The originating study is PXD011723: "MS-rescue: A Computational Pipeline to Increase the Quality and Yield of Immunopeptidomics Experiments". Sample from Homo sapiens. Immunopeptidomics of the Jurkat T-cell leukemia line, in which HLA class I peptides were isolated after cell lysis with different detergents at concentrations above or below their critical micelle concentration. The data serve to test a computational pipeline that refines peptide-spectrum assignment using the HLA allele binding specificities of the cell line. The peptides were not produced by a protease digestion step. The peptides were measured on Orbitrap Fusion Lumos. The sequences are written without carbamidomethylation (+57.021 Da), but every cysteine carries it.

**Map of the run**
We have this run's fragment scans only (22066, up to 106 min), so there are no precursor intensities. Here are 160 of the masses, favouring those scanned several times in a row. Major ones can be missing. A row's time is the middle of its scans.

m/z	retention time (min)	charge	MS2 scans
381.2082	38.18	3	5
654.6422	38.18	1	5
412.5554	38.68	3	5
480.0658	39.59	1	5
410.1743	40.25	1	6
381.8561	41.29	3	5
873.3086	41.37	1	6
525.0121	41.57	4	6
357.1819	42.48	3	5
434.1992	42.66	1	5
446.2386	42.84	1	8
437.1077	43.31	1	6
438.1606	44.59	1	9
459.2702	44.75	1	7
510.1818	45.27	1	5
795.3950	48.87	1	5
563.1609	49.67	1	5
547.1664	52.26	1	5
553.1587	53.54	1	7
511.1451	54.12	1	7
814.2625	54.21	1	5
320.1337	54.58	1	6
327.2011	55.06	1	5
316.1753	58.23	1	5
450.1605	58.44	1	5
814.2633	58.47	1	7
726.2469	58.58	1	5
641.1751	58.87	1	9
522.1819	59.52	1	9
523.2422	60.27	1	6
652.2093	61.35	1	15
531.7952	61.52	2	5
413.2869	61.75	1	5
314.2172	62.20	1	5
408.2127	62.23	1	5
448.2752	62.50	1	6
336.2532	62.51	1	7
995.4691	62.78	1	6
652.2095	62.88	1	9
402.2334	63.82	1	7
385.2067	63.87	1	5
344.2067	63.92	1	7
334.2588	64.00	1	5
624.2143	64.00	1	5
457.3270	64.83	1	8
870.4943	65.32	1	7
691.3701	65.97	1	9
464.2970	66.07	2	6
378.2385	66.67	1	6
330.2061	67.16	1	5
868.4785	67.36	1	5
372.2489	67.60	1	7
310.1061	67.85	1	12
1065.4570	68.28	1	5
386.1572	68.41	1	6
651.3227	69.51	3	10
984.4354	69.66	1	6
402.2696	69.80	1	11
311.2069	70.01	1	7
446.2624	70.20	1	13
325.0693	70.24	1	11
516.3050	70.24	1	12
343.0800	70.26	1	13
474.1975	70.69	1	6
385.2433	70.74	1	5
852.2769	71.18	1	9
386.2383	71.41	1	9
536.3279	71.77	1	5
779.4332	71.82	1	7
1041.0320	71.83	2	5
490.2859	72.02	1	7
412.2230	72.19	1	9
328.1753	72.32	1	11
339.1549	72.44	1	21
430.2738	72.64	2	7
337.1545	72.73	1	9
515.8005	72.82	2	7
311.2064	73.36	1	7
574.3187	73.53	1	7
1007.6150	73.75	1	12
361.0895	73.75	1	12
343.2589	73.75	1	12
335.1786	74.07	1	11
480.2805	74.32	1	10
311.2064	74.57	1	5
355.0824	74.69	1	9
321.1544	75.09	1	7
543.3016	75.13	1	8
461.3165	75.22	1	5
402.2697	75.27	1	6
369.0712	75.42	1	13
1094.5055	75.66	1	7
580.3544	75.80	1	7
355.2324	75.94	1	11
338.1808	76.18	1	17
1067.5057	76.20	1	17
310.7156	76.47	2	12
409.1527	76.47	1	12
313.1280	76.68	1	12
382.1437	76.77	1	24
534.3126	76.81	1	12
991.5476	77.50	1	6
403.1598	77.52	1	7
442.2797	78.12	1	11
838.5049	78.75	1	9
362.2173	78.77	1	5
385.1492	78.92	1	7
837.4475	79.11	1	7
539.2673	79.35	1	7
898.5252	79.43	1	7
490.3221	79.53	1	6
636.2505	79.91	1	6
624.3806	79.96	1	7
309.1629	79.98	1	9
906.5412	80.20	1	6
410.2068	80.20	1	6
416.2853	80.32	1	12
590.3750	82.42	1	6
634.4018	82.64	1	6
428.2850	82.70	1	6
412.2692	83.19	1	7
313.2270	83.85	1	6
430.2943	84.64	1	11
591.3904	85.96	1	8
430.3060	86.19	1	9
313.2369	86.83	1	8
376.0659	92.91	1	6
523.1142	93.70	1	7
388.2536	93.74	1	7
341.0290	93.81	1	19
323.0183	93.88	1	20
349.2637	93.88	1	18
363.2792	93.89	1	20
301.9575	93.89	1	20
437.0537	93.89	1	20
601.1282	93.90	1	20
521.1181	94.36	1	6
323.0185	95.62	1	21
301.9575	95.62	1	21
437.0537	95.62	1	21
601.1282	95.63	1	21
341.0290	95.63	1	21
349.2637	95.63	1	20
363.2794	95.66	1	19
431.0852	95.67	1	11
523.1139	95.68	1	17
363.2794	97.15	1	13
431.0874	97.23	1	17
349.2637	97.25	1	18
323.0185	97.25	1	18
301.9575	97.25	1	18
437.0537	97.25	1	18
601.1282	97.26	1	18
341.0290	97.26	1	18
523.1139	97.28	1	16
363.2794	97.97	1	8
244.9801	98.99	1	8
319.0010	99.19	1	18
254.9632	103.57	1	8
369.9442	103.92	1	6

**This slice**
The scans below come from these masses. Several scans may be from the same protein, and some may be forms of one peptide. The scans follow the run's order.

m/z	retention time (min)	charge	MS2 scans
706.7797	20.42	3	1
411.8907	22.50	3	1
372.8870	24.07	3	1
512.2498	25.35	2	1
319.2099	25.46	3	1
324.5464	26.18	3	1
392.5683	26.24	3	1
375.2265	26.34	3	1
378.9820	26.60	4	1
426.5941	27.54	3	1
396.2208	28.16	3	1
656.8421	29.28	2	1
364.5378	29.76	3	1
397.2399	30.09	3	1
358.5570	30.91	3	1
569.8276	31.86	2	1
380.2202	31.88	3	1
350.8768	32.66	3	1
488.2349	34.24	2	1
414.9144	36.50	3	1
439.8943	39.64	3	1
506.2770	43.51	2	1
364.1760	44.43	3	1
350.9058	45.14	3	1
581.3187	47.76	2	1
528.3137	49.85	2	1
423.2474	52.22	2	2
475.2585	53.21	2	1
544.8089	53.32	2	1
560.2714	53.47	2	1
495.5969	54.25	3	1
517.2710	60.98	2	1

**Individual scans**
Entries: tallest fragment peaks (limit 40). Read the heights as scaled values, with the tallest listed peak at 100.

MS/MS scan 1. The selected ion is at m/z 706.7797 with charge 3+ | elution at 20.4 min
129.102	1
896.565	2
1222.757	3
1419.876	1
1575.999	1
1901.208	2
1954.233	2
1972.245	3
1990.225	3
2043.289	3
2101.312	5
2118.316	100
Call: KAGGTKPKKPVGAAKKPKKAAG, probability 90%
Peak assignments: 1222.757 [y13]; 1575.999 [y16]; 1990.225 [y21]; 896.565 [b9]; 1419.876 [b15]; 1901.208 [b19]; 1972.245 [b20]; 2043.289 [b21]; 1954.233 [b20-H2O]; 2118.316 [parent]

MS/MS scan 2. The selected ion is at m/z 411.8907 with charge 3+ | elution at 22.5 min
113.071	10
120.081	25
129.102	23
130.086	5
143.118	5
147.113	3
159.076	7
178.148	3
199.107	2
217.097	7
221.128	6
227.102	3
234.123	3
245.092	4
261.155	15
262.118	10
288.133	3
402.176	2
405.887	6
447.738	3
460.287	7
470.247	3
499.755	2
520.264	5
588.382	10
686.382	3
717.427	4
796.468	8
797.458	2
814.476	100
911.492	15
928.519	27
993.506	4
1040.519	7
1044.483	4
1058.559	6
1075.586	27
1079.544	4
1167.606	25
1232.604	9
Call: GTFNPEKGKQK, probability 99%
Peak assignments: 147.113 [y1]; 460.287 [y4]; 588.382 [y5]; 717.427 [y6]; 814.476 [y7]; 928.519 [y8]; 1075.586 [y9]; 159.076 [b2]; 129.102 [y1-H2O]; 130.086 [y1-NH3]; 796.468 [y7-H2O]; 911.492 [y8-NH3]; 1058.559 [y9-NH3]; 288.133 [b3-H2O]; 402.176 [b4-H2O]; 405.887 [parent-H2O^3+]; 199.107 [internal PE-CO]; 227.102 [internal PE]; 234.123 [internal FN-CO]; 262.118 [internal FN]; 120.081 [Imm-F]

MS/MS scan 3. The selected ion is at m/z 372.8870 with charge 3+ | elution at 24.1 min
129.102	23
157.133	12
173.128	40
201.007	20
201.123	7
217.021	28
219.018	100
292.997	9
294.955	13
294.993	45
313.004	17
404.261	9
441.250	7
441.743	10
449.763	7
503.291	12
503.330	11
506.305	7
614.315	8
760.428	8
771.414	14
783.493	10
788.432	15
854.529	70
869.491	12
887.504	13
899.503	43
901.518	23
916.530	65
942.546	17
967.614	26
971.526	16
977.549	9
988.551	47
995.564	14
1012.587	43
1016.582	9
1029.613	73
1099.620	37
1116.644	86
Call: SLREQVRTK, probability 99%
Peak assignments: 404.261 [y3]; 503.330 [y4]; 760.428 [y6]; 916.530 [y7]; 1029.613 [y8]; 201.123 [b2]; 869.491 [b7]; 129.102 [y1-H2O]; 899.503 [y7-NH3]; 449.763 [y7-H2O^2+]; 1012.587 [y8-NH3]; 506.305 [y8-H2O^2+]; 173.128 [a2]; 1116.644 [parent]

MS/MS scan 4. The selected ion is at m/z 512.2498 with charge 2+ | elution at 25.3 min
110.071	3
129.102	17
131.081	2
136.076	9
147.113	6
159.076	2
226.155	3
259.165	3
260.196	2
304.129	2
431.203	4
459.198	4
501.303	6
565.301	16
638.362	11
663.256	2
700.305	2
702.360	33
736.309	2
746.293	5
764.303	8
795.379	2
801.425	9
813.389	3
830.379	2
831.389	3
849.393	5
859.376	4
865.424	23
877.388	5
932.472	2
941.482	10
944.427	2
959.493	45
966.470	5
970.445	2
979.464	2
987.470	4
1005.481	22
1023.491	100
Call: GTYHGM(+15.99)TLK, probability 99%
Peak assignments: 147.113 [y1]; 260.196 [y2]; 565.301 [y5]; 702.360 [y6]; 865.424 [y7]; 966.470 [y8]; 159.076 [b2]; 459.198 [b4]; 663.256 [b6]; 764.303 [b7]; 877.388 [b8]; 129.102 [y1-H2O]; 501.303 [y5-CH4SO]; 638.362 [y6-CH4SO]; 801.425 [y7-CH4SO]; 304.129 [b3-H2O]; 700.305 [b7-CH4SO]; 746.293 [b7-H2O]; 813.389 [b8-CH4SO]; 859.376 [b8-H2O]; 131.081 [a2]; 431.203 [a4]; 736.309 [a7]; 849.393 [a8]; 1023.491 [parent]; 110.071 [Imm-H]; 136.076 [Imm-Y]

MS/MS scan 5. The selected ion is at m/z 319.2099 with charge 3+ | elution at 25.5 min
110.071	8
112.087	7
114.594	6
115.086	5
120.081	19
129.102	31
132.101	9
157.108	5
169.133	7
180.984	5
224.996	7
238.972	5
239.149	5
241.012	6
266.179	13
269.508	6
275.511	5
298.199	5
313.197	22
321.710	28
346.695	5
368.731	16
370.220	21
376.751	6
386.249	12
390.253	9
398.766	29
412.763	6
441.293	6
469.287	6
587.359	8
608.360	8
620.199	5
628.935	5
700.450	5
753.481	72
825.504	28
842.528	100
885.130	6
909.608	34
Call: RVGGVRKAL, probability 99%
Peak assignments: 132.101 [y1]; 700.450 [y7]; 313.197 [b3]; 370.220 [b4]; 469.287 [b5]; 753.481 [b7]; 412.763 [b8^2+]; 239.149 [b2-NH3]; 120.081 [b2-NH3^2+]; 608.360 [b6-NH3]; 368.731 [b7-NH3^2+]; 441.293 [a5]; 112.087 [Imm-R-NH3]

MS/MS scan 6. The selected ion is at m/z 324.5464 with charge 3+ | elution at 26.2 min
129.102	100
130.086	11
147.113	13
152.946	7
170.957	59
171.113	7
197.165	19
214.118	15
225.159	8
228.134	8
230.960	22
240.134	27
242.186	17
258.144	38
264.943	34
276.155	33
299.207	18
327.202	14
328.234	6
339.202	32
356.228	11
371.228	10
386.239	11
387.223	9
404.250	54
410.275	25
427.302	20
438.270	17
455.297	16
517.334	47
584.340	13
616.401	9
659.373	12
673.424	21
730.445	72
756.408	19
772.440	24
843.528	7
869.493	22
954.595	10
Call: KLGGVIKEK, probability 98%
Peak assignments: 147.113 [y1]; 276.155 [y2]; 404.250 [y3]; 517.334 [y4]; 616.401 [y5]; 673.424 [y6]; 730.445 [y7]; 843.528 [y8]; 242.186 [b2]; 299.207 [b3]; 356.228 [b4]; 455.297 [b5]; 129.102 [y1-H2O]; 130.086 [y1-NH3]; 258.144 [y2-H2O]; 386.239 [y3-H2O]; 387.223 [y3-NH3]; 225.159 [b2-NH3]; 339.202 [b4-NH3]; 438.270 [b5-NH3]; 328.234 [a4]; 427.302 [a5]; 171.113 [internal LG]; 214.118 [internal GGV]; 228.134 [internal LGG]; 327.202 [internal LGGV]; 371.228 [internal IKE]

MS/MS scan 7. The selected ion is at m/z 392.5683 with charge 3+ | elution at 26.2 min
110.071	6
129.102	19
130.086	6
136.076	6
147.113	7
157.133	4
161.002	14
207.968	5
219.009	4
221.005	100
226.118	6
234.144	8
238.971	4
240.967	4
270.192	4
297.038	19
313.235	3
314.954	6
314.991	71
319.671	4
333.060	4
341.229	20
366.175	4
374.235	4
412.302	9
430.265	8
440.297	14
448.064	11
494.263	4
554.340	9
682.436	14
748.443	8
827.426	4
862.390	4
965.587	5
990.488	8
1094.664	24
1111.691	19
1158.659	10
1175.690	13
Call: RLAVNKM(+15.99)ISK, probability 99%
Peak assignments: 147.113 [y1]; 234.144 [y2]; 494.263 [y4]; 270.192 [b2]; 341.229 [b3]; 440.297 [b4]; 554.340 [b5]; 682.436 [b6]; 129.102 [y1-H2O]; 130.086 [y1-NH3]; 430.265 [y4-CH4SO]; 965.587 [b9-CH4SO]; 313.235 [a3]; 412.302 [a4]; 1175.690 [parent]

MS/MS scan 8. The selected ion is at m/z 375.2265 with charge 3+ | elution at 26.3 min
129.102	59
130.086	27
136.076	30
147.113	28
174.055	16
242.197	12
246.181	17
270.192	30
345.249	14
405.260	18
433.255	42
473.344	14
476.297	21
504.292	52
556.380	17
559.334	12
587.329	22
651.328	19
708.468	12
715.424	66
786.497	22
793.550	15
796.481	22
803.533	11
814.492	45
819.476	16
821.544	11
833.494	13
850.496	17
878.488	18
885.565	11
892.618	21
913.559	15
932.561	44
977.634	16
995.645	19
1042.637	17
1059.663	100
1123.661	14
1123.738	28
Call: RIYAM(+15.99)KVVK, probability 99%
Peak assignments: 147.113 [y1]; 246.181 [y2]; 345.249 [y3]; 473.344 [y4]; 270.192 [b2]; 433.255 [b3]; 504.292 [b4]; 651.328 [b5]; 878.488 [b7]; 129.102 [y1-H2O]; 130.086 [y1-NH3]; 556.380 [y5-CH4SO]; 587.329 [b5-CH4SO]; 715.424 [b6-CH4SO]; 814.492 [b7-CH4SO]; 913.559 [b8-CH4SO]; 242.197 [a2]; 405.260 [a3]; 476.297 [a4]; 850.496 [a7]; 1123.661 [parent]; 136.076 [Imm-Y]

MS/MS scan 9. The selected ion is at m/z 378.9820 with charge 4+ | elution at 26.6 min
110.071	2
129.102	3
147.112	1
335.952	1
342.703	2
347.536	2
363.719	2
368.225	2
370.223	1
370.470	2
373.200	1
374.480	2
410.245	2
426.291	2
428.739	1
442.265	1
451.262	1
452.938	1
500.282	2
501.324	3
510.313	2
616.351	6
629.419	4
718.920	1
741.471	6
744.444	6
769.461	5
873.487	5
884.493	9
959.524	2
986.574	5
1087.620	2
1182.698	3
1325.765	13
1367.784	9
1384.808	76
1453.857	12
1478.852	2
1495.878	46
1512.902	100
Call: RLRTLEDRGIRK, probability 90%
Peak assignments: 147.112 [y1]; 629.419 [y5]; 744.444 [y6]; 873.487 [y7]; 986.574 [y8]; 1087.620 [y9]; 452.938 [y11^3+]; 426.291 [b3]; 769.461 [b6]; 884.493 [b7]; 347.536 [b8^3+]; 129.102 [y1-H2O]; 363.719 [y6-H2O^2+]; 510.313 [b4-NH3]; 741.471 [a6]; 374.480 [parent-H2O^4+]; 1512.902 [parent]

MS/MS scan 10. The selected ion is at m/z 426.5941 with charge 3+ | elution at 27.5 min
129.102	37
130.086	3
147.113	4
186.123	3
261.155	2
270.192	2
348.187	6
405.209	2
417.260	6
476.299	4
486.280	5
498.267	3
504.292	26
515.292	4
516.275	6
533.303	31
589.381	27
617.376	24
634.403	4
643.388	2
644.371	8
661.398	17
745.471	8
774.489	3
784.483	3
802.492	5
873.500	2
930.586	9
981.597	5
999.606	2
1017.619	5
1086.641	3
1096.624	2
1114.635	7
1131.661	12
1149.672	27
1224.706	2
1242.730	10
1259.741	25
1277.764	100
Call: RLFSLKGKSNK, probability 99%
Peak assignments: 147.113 [y1]; 261.155 [y2]; 348.187 [y3]; 533.303 [y5]; 661.398 [y6]; 774.489 [y7]; 270.192 [b2]; 417.260 [b3]; 504.292 [b4]; 617.376 [b5]; 745.471 [b6]; 802.492 [b7]; 930.586 [b8]; 1017.619 [b9]; 1131.661 [b10]; 129.102 [y1-H2O]; 130.086 [y1-NH3]; 515.292 [y5-H2O]; 516.275 [y5-NH3]; 643.388 [y6-H2O]; 644.371 [y6-NH3]; 486.280 [b4-H2O]; 784.483 [b7-H2O]; 999.606 [b9-H2O]; 1114.635 [b10-NH3]; 476.299 [a4]; 589.381 [a5]; 1277.764 [parent]; 186.123 [internal KG]

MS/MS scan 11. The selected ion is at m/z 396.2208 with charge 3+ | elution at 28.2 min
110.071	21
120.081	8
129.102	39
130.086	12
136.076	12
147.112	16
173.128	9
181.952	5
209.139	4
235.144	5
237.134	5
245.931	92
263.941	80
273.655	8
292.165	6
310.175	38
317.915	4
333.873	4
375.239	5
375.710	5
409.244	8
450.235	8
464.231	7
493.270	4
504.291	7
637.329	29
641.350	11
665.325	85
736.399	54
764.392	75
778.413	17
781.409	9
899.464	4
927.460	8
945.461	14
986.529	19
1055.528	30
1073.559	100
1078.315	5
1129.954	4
Call: ISFRHHVYK, probability 99%
Peak assignments: 147.112 [y1]; 310.175 [y2]; 409.244 [y3]; 273.655 [y4^2+]; 986.529 [y7]; 1073.559 [y8]; 504.291 [b4]; 641.350 [b5]; 778.413 [b6]; 129.102 [y1-H2O]; 130.086 [y1-NH3]; 292.165 [y2-H2O]; 173.128 [a2]; 110.071 [Imm-H]; 120.081 [Imm-F]; 136.076 [Imm-Y]

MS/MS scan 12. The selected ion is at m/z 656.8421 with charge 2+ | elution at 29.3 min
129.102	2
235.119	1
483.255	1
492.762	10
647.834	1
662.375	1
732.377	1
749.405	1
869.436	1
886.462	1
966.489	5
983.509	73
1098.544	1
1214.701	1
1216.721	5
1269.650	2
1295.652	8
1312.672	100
Call: ITDPHSPSRFR, probability 99%
Peak assignments: 662.375 [y5]; 749.405 [y6]; 886.462 [y7]; 983.509 [y8]; 1098.544 [y9]; 732.377 [y6-NH3]; 869.436 [y7-NH3]; 966.489 [y8-NH3]; 483.255 [y8-H2O^2+]; 647.834 [parent-H2O^2+]; 1312.672 [parent]; 235.119 [internal PH]

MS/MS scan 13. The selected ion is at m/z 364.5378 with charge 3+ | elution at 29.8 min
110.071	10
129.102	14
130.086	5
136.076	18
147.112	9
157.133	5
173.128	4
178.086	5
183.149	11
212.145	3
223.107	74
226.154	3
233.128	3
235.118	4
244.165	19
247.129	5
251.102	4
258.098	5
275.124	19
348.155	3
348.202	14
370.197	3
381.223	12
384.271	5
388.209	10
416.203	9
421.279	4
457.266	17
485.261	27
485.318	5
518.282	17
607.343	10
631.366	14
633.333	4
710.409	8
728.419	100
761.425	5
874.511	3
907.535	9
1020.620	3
Call: ISYPLHHPK, probability 99%
Peak assignments: 147.112 [y1]; 244.165 [y2]; 381.223 [y3]; 518.282 [y4]; 631.366 [y5]; 728.419 [y6]; 129.102 [y1-H2O]; 130.086 [y1-NH3]; 226.154 [y2-H2O]; 173.128 [a2]; 223.107 [internal SY-CO]; 235.118 [internal HP]; 247.129 [internal HH-CO]; 251.102 [internal SY]; 275.124 [internal HH]; 348.155 [internal SYP]; 348.202 [internal PLH]; 388.209 [internal LHH]; 485.261 [internal PLHH]; 110.071 [Imm-H]; 136.076 [Imm-Y]

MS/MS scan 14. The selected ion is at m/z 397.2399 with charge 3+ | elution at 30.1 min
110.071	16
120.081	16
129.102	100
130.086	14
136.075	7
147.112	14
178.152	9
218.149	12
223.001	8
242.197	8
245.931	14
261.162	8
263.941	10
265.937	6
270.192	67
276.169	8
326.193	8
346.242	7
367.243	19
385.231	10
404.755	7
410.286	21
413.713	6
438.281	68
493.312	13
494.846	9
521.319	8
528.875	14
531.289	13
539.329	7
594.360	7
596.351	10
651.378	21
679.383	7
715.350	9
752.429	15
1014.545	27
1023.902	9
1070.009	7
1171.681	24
Call: RLPATGTFKAK, probability 99%
Peak assignments: 147.112 [y1]; 218.149 [y2]; 346.242 [y3]; 493.312 [y4]; 594.360 [y5]; 651.378 [y6]; 326.193 [y6^2+]; 752.429 [y7]; 270.192 [b2]; 367.243 [b3]; 438.281 [b4]; 539.329 [b5]; 596.351 [b6]; 129.102 [y1-H2O]; 130.086 [y1-NH3]; 521.319 [b5-H2O]; 261.162 [b5-H2O^2+]; 679.383 [b7-H2O]; 242.197 [a2]; 410.286 [a4]; 276.169 [internal FK]; 120.081 [Imm-F]

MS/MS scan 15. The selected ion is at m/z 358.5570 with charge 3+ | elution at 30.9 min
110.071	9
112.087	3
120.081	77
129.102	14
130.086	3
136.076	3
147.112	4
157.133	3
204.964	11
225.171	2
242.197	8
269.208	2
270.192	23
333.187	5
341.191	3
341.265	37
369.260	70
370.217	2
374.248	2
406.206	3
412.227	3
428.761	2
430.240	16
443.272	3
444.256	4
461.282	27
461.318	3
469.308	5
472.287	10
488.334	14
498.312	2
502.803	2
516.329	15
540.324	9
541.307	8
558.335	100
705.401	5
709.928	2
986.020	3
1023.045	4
Call: RIVFPSRAK, probability 99%
Peak assignments: 147.112 [y1]; 374.248 [y3]; 461.282 [y4]; 558.335 [y5]; 705.401 [y6]; 270.192 [b2]; 369.260 [b3]; 516.329 [b4]; 428.761 [b7^2+]; 129.102 [y1-H2O]; 130.086 [y1-NH3]; 443.272 [y4-H2O]; 444.256 [y4-NH3]; 540.324 [y5-H2O]; 541.307 [y5-NH3]; 242.197 [a2]; 341.265 [a3]; 488.334 [a4]; 341.191 [internal PSR]; 412.227 [internal PSRA]; 112.087 [Imm-R-NH3]; 120.081 [Imm-F]

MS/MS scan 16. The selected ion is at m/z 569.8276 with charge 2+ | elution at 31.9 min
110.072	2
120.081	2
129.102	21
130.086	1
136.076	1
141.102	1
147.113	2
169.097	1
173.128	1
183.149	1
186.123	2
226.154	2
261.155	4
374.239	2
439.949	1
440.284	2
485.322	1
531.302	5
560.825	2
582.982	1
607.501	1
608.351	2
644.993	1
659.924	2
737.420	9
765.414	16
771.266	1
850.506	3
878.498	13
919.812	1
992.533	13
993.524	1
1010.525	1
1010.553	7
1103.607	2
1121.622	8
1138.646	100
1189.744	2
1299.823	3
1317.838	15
Call: RIFNPHLNK, probability 99%
Peak assignments: 147.113 [y1]; 261.155 [y2]; 374.239 [y3]; 608.351 [y5]; 531.302 [b4]; 765.414 [b6]; 878.498 [b7]; 992.533 [b8]; 129.102 [y1-H2O]; 130.086 [y1-NH3]; 737.420 [a6]; 850.506 [a7]; 560.825 [parent-H2O^2+]; 1138.646 [parent]; 110.072 [Imm-H]; 120.081 [Imm-F]

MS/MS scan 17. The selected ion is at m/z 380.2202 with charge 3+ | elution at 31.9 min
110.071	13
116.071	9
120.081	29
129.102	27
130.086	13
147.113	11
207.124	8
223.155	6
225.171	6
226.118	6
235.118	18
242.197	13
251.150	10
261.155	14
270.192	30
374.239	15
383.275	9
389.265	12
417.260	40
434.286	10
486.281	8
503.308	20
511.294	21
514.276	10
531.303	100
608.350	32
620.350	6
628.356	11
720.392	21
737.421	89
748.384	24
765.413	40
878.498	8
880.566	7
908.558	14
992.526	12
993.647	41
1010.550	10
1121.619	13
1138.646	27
Same neutral mass as scan 16, in a different charge state and at about the same time. The peaks in common include scan 16's b4, b6, b7, y1, y2, y3 and y5.
Call: RIFNPHLNK, probability 99%
Peak assignments: 147.113 [y1]; 261.155 [y2]; 374.239 [y3]; 511.294 [y4]; 608.350 [y5]; 270.192 [b2]; 417.260 [b3]; 531.303 [b4]; 628.356 [b5]; 765.413 [b6]; 878.498 [b7]; 129.102 [y1-H2O]; 130.086 [y1-NH3]; 514.276 [b4-NH3]; 748.384 [b6-NH3]; 242.197 [a2]; 389.265 [a3]; 503.308 [a4]; 737.421 [a6]; 1138.646 [parent]; 207.124 [internal PH-CO]; 223.155 [internal HL-CO]; 235.118 [internal PH]; 251.150 [internal HL]; 110.071 [Imm-H]; 120.081 [Imm-F]

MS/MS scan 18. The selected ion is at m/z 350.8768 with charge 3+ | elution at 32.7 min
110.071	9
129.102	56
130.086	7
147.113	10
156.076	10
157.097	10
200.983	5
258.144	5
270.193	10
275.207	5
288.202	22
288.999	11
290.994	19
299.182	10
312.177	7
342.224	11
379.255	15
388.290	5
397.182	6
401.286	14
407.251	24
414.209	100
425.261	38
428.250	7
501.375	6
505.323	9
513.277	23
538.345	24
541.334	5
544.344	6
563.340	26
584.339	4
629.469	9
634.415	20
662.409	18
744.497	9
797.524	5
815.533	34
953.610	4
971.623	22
Call: RAADVLLRH, probability 99%
Peak assignments: 156.076 [y1]; 312.177 [y2]; 425.261 [y3]; 538.345 [y4]; 299.182 [b3]; 414.209 [b4]; 513.277 [b5]; 397.182 [b4-NH3]; 110.071 [Imm-H]
Probable co-eluting peptide: RLHVGVLQK/3 at m/z 350.56, with 147.113 [y1]; 270.193 [b2]; 407.251 [b3]; 544.344 [y5]; 563.340 [b5]; 662.409 [b6]

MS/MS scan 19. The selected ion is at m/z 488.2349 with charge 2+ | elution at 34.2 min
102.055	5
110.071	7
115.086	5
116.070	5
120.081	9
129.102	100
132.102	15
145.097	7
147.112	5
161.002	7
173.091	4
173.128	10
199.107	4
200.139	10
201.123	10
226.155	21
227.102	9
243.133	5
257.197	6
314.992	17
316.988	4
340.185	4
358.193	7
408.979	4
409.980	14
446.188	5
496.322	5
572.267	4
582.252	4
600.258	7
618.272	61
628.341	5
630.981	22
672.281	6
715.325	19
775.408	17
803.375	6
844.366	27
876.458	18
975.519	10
Call: TAKDSDPEL, probability 99%
Peak assignments: 132.102 [y1]; 358.193 [y3]; 803.375 [y7]; 173.091 [b2]; 618.272 [b6]; 715.325 [b7]; 844.366 [b8]; 243.133 [y2-H2O]; 340.185 [y3-H2O]; 600.258 [b6-H2O]; 145.097 [a2]; 446.188 [internal KDSD]; 102.055 [Imm-E]

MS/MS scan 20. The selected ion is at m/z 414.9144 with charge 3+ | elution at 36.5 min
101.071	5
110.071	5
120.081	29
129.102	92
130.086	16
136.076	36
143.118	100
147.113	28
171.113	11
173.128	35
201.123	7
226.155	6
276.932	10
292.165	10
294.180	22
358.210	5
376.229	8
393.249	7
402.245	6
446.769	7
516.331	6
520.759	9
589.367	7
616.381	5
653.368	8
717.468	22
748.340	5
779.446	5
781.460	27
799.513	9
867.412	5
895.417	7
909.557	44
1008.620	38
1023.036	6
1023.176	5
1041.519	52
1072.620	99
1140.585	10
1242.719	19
Call: GLYKKM(+15.99)IVFK, probability 99%
Peak assignments: 147.113 [y1]; 294.180 [y2]; 393.249 [y3]; 653.368 [y5]; 781.460 [y6]; 909.557 [y7]; 1072.620 [y8]; 358.210 [y8^3+]; 171.113 [b2]; 129.102 [y1-H2O]; 130.086 [y1-NH3]; 589.367 [y5-CH4SO]; 717.468 [y6-CH4SO]; 446.769 [y7-NH3^2+]; 1008.620 [y8-CH4SO]; 143.118 [a2]; 1242.719 [parent]; 292.165 [internal YK]; 120.081 [Imm-F]; 136.076 [Imm-Y]

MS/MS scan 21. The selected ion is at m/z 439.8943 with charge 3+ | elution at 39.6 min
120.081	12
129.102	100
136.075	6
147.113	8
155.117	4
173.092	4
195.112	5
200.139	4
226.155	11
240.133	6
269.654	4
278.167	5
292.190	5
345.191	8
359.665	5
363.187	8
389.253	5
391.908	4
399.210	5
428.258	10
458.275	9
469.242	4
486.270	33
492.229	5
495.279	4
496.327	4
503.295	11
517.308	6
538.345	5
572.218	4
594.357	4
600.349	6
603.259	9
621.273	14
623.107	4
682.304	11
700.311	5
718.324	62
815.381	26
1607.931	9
Call: KLFNPPEESEK, probability 99%
Peak assignments: 147.113 [y1]; 363.187 [y3]; 492.229 [y4]; 621.273 [y5]; 718.324 [y6]; 359.665 [y6^2+]; 815.381 [y7]; 389.253 [b3]; 503.295 [b4]; 600.349 [b5]; 129.102 [y1-H2O]; 173.092 [y3-H2O^2+]; 603.259 [y5-H2O]; 700.311 [y6-H2O]; 486.270 [b4-NH3]; 469.242 [b8-H2O^2+]; 195.112 [internal PP]; 572.218 [internal PEESE]; 120.081 [Imm-F]

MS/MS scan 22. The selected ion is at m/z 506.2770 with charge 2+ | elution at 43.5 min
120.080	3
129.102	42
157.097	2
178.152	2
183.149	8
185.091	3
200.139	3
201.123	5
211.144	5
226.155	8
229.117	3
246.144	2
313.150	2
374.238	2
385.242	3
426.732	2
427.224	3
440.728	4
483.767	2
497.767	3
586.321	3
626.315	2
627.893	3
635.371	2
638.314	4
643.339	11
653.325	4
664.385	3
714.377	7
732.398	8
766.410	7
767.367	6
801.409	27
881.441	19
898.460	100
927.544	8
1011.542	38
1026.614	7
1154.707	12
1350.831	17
Call: LPSAGPDKNL, probability 99%
Peak assignments: 246.144 [y2]; 374.238 [y3]; 586.321 [y5]; 643.339 [y6]; 714.377 [y7]; 801.409 [y8]; 898.460 [y9]; 211.144 [b2]; 638.314 [b7]; 766.410 [b8]; 440.728 [b9^2+]; 229.117 [y2-NH3]; 626.315 [y6-NH3]; 881.441 [y9-NH3]; 183.149 [a2]; 497.767 [parent-NH3^2+]; 1011.542 [parent]; 157.097 [internal PS-CO]; 185.091 [internal PS]; 313.150 [internal PSAG]

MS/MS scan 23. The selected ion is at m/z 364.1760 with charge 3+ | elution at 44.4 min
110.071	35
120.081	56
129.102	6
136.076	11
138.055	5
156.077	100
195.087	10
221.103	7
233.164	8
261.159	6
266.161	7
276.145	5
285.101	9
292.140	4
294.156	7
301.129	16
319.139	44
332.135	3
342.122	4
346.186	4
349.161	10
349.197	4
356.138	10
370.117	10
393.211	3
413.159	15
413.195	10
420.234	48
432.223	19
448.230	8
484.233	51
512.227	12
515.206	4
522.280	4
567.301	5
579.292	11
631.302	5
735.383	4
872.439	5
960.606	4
Call: AM(+15.99)HGVFLYH, probability 99%
Peak assignments: 156.077 [y1]; 319.139 [y2]; 432.223 [y3]; 579.292 [y4]; 735.383 [y6]; 872.439 [y7]; 356.138 [b3]; 413.159 [b4]; 512.227 [b5]; 301.129 [y2-H2O]; 292.140 [b3-CH4SO]; 349.161 [b4-CH4SO]; 448.230 [b5-CH4SO]; 484.233 [a5]; 195.087 [internal HG]; 233.164 [internal FL-CO]; 261.159 [internal FL]; 285.101 [internal M(+15.99)H]; 294.156 [internal HGV]; 342.122 [internal M(+15.99)HG]; 110.071 [Imm-H]; 120.081 [Imm-F]; 136.076 [Imm-Y]

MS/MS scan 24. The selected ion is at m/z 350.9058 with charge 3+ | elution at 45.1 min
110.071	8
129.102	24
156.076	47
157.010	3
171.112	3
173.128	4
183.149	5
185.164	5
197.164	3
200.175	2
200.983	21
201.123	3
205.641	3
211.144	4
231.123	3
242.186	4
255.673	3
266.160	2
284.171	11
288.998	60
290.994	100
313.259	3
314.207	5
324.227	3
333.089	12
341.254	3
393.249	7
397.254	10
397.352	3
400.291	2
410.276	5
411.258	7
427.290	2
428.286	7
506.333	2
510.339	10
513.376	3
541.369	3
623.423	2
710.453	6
Call: KVLSILLKH, probability 99%
Peak assignments: 156.076 [y1]; 284.171 [y2]; 397.254 [y3]; 510.339 [y4]; 255.673 [y4^2+]; 623.423 [y5]; 710.453 [y6]; 341.254 [b3]; 428.286 [b4]; 541.369 [b5]; 266.160 [y2-H2O]; 211.144 [b2-NH3]; 324.227 [b3-NH3]; 410.276 [b4-H2O]; 411.258 [b4-NH3]; 205.641 [b4-H2O^2+]; 200.175 [a2]; 313.259 [a3]; 400.291 [a4]; 513.376 [a5]; 314.207 [internal LSI]; 427.290 [internal LSIL]; 110.071 [Imm-H]

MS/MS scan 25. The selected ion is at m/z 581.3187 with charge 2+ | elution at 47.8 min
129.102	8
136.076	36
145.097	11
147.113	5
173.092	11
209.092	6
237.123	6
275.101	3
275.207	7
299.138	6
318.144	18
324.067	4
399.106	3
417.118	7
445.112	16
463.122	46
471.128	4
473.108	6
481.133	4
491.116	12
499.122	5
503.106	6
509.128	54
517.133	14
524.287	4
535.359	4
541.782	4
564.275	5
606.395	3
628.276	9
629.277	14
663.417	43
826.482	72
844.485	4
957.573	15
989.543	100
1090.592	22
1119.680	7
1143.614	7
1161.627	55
Call: ATYYGAFIKK, probability 99%
Peak assignments: 147.113 [y1]; 275.207 [y2]; 535.359 [y4]; 606.395 [y5]; 663.417 [y6]; 826.482 [y7]; 989.543 [y8]; 1090.592 [y9]; 173.092 [b2]; 129.102 [y1-H2O]; 318.144 [b3-H2O]; 145.097 [a2]; 1161.627 [parent]; 136.076 [Imm-Y]

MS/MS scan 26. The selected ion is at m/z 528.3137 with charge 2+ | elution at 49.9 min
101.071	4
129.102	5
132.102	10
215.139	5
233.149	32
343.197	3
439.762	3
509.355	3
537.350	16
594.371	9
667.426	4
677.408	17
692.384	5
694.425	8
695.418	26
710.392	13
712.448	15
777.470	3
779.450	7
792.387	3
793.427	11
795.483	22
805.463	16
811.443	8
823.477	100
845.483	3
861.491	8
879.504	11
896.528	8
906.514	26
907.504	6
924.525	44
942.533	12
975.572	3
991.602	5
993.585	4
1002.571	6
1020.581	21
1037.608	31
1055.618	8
Call: LPRAVGTQTL, probability 99%
Peak assignments: 132.102 [y1]; 233.149 [y2]; 845.483 [y8]; 942.533 [y9]; 537.350 [b5]; 594.371 [b6]; 695.418 [b7]; 823.477 [b8]; 924.525 [b9]; 215.139 [y2-H2O]; 343.197 [y3-H2O]; 677.408 [b7-H2O]; 805.463 [b8-H2O]; 906.514 [b9-H2O]; 907.504 [b9-NH3]; 509.355 [a5]; 667.426 [a7]; 795.483 [a8]; 896.528 [a9]; 1055.618 [parent]; 101.071 [Imm-Q]

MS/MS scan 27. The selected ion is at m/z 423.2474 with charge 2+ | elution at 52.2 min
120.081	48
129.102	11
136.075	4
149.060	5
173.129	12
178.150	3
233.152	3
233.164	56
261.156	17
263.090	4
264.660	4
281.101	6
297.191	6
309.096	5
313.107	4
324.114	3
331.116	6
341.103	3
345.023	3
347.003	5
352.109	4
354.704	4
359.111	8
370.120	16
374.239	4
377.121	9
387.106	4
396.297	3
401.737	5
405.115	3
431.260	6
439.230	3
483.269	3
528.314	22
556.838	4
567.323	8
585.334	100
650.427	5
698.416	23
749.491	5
Call: FLGPGLGGK, probability 99%
Peak assignments: 374.239 [y4]; 431.260 [y5]; 528.314 [y6]; 264.660 [y6^2+]; 698.416 [y8]; 261.156 [b2]; 585.334 [b6]; 129.102 [y1-H2O]; 567.323 [b6-H2O]; 233.164 [a2]; 120.081 [Imm-F]

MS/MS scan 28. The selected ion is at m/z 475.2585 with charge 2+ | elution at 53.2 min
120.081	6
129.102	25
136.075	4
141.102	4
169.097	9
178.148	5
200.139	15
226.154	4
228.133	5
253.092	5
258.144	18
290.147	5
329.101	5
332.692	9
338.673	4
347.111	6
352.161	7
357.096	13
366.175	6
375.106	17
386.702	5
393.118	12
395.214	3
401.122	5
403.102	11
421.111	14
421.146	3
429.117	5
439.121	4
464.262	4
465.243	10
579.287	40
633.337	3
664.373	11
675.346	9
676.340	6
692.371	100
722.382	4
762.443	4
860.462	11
Call: NIVHDLPAA, probability 95%
Peak assignments: 258.144 [y3]; 722.382 [y7]; 228.133 [b2]; 464.262 [b4]; 579.287 [b5]; 290.147 [b5^2+]; 692.371 [b6]; 395.214 [b7^2+]; 860.462 [b8]; 675.346 [b6-NH3]; 386.702 [b7-NH3^2+]; 200.139 [a2]; 664.373 [a6]; 141.102 [internal PA-CO]; 169.097 [internal PA]; 253.092 [internal HD]; 352.161 [internal VHD]; 366.175 [internal HDL]; 465.243 [internal IVHD]

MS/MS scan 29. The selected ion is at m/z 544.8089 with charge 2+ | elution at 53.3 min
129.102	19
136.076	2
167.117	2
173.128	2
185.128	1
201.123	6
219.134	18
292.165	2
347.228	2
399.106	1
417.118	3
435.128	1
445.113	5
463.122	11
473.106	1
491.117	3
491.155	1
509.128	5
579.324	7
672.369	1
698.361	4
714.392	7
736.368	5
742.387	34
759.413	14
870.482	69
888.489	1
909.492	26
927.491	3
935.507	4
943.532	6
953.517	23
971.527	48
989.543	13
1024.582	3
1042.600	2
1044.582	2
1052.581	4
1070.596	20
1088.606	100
Call: (-17.03)-QPRLTYKTV, probability 99%
Peak assignments: 219.134 [y2]; 347.228 [y3]; 579.324 [b5]; 742.387 [b6]; 870.482 [b7]; 971.527 [b8]; 201.123 [y2-H2O]; 953.517 [b8-H2O]; 714.392 [a6]; 943.532 [a8]; 1088.606 [parent]; 292.165 [internal YK]; 136.076 [Imm-Y]

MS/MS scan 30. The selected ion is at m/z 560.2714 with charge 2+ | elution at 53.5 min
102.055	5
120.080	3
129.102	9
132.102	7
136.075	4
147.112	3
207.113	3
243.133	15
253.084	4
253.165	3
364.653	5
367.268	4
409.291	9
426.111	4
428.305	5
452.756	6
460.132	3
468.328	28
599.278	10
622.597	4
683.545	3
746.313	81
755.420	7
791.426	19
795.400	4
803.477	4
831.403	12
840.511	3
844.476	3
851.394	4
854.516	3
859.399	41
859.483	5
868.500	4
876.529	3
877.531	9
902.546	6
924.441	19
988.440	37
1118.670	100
Call: RPSEEM(+15.99)LEL, probability 98%
Peak assignments: 132.102 [y1]; 599.278 [b5]; 746.313 [b6]; 859.399 [b7]; 988.440 [b8]; 243.133 [y2-H2O]; 364.653 [b6-H2O^2+]; 795.400 [b7-CH4SO]; 924.441 [b8-CH4SO]; 831.403 [a7]; 102.055 [Imm-E]

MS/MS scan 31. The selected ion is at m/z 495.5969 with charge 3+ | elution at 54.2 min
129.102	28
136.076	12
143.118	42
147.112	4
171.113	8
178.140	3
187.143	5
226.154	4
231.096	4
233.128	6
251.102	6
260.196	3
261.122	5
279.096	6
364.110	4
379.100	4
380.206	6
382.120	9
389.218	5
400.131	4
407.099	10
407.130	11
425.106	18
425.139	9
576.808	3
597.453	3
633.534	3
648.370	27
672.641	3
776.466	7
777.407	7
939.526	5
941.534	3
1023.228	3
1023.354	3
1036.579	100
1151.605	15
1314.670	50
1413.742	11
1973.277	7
Call: AVYDPYKPYQLK, probability 99%
Peak assignments: 147.112 [y1]; 260.196 [y2]; 648.370 [y5]; 776.466 [y6]; 939.526 [y7]; 1036.579 [y8]; 1151.605 [y9]; 1314.670 [y10]; 1413.742 [y11]; 171.113 [b2]; 129.102 [y1-H2O]; 143.118 [a2]; 226.154 [internal KP]; 233.128 [internal PY-CO]; 251.102 [internal YD-CO]; 261.122 [internal PY]; 279.096 [internal YD]; 389.218 [internal PYK]; 136.076 [Imm-Y]

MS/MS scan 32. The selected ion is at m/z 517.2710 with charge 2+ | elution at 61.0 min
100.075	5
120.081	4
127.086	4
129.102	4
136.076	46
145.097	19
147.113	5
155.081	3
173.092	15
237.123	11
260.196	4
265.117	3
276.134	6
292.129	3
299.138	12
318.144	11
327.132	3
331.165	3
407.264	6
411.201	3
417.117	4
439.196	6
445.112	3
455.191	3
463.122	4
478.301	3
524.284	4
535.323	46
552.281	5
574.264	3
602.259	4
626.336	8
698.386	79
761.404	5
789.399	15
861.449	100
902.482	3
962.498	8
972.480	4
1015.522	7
Relative to scan 25, the neutral mass is about 128.10 Da lighter. The peaks in common include scan 25's b2 and y1. Shifted by that mass: that scan's y4 to 407.264 (y3 here), y5 to 478.301 (y4 here), y6 to 535.323 (y5 here), y7 to 698.386 (y6 here), y8 to 861.449 (y7 here).
Call: ATYYGAFIK, probability 99%
Peak assignments: 147.113 [y1]; 260.196 [y2]; 407.264 [y3]; 478.301 [y4]; 535.323 [y5]; 698.386 [y6]; 861.449 [y7]; 962.498 [y8]; 173.092 [b2]; 129.102 [y1-H2O]; 155.081 [b2-H2O]; 318.144 [b3-H2O]; 145.097 [a2]; 237.123 [internal TY-CO]; 265.117 [internal TY]; 276.134 [internal GAF]; 292.129 [internal YGA]; 299.138 [internal YY-CO]; 327.132 [internal YY]; 439.196 [internal YGAF]; 455.191 [internal YYGA]; 120.081 [Imm-F]; 136.076 [Imm-Y]

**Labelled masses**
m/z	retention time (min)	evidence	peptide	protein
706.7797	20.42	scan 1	KAGGTKPKKPVGAAKKPKKAAG	H1-2
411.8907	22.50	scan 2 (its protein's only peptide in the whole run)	GTFNPEKGKQK	MYO9A (rests on one peptide)
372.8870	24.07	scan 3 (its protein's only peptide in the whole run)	SLREQVRTK	MED9 (rests on one peptide)
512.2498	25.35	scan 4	GTYHGM(+15.99)TLK	CDC73
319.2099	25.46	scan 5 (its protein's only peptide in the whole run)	RVGGVRKAL	RNFT2 (rests on one peptide)
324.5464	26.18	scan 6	KLGGVIKEK	NOP58
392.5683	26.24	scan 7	RLAVNKM(+15.99)ISK	COPG1
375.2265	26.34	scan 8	RIYAM(+15.99)KVVK	PRKCI
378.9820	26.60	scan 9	RLRTLEDRGIRK	NOP58
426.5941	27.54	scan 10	RLFSLKGKSNK	NCAPD3
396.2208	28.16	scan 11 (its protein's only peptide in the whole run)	ISFRHHVYK	IMP4 (rests on one peptide)
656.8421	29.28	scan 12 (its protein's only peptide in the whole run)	ITDPHSPSRFR	ECE1 (rests on one peptide)
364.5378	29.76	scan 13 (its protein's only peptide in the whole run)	ISYPLHHPK	TEX30 (rests on one peptide)
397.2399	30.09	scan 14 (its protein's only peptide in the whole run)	RLPATGTFKAK	PER1 (rests on one peptide)
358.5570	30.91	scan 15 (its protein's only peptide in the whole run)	RIVFPSRAK	GCN1 (rests on one peptide)
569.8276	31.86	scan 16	RIFNPHLNK	VGLL4
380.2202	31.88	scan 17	RIFNPHLNK	VGLL4
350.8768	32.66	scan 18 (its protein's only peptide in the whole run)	RAADVLLRH	ASB6 (rests on one peptide)
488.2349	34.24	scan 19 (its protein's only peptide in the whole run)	TAKDSDPEL	CDAN1 (rests on one peptide)
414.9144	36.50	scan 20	GLYKKM(+15.99)IVFK	HDAC3
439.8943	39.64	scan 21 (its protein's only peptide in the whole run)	KLFNPPEESEK	CMC2 (rests on one peptide)
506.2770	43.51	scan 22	LPSAGPDKNL	ENSA
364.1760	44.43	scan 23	AM(+15.99)HGVFLYH	MTR
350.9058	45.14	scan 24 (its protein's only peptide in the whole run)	KVLSILLKH	NFKB1 (rests on one peptide)
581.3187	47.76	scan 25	ATYYGAFIKK	MAP4K4 (or a close relative)
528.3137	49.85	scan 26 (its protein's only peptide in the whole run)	LPRAVGTQTL	SNX1 (rests on one peptide)
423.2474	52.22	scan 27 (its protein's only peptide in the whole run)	FLGPGLGGK	TCF3 (rests on one peptide)
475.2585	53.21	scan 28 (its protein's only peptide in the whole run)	NIVHDLPAA	PSMG1 (rests on one peptide)
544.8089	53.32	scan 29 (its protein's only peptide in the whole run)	(-17.03)-QPRLTYKTV	ATP6V1B2 (rests on one peptide)
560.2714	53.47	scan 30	RPSEEM(+15.99)LEL	PALM2AKAP2
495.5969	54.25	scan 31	AVYDPYKPYQLK	COG7
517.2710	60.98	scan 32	ATYYGAFIK	MAP4K4 (or a close relative)

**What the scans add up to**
- Scans 6 and 9: 2 peptides of Nucleolar protein 58 (NOP58, Q9Y2X3). These scans cover residues 93-101 and 394-405 of its 529 residues.
- Scans 25 and 32: 2 peptides of Mitogen-activated protein kinase kinase kinase kinase 4 (MAP4K4, O95819). These scans cover residues 83-92 of its 1239 residues. Each could also come from a close relative.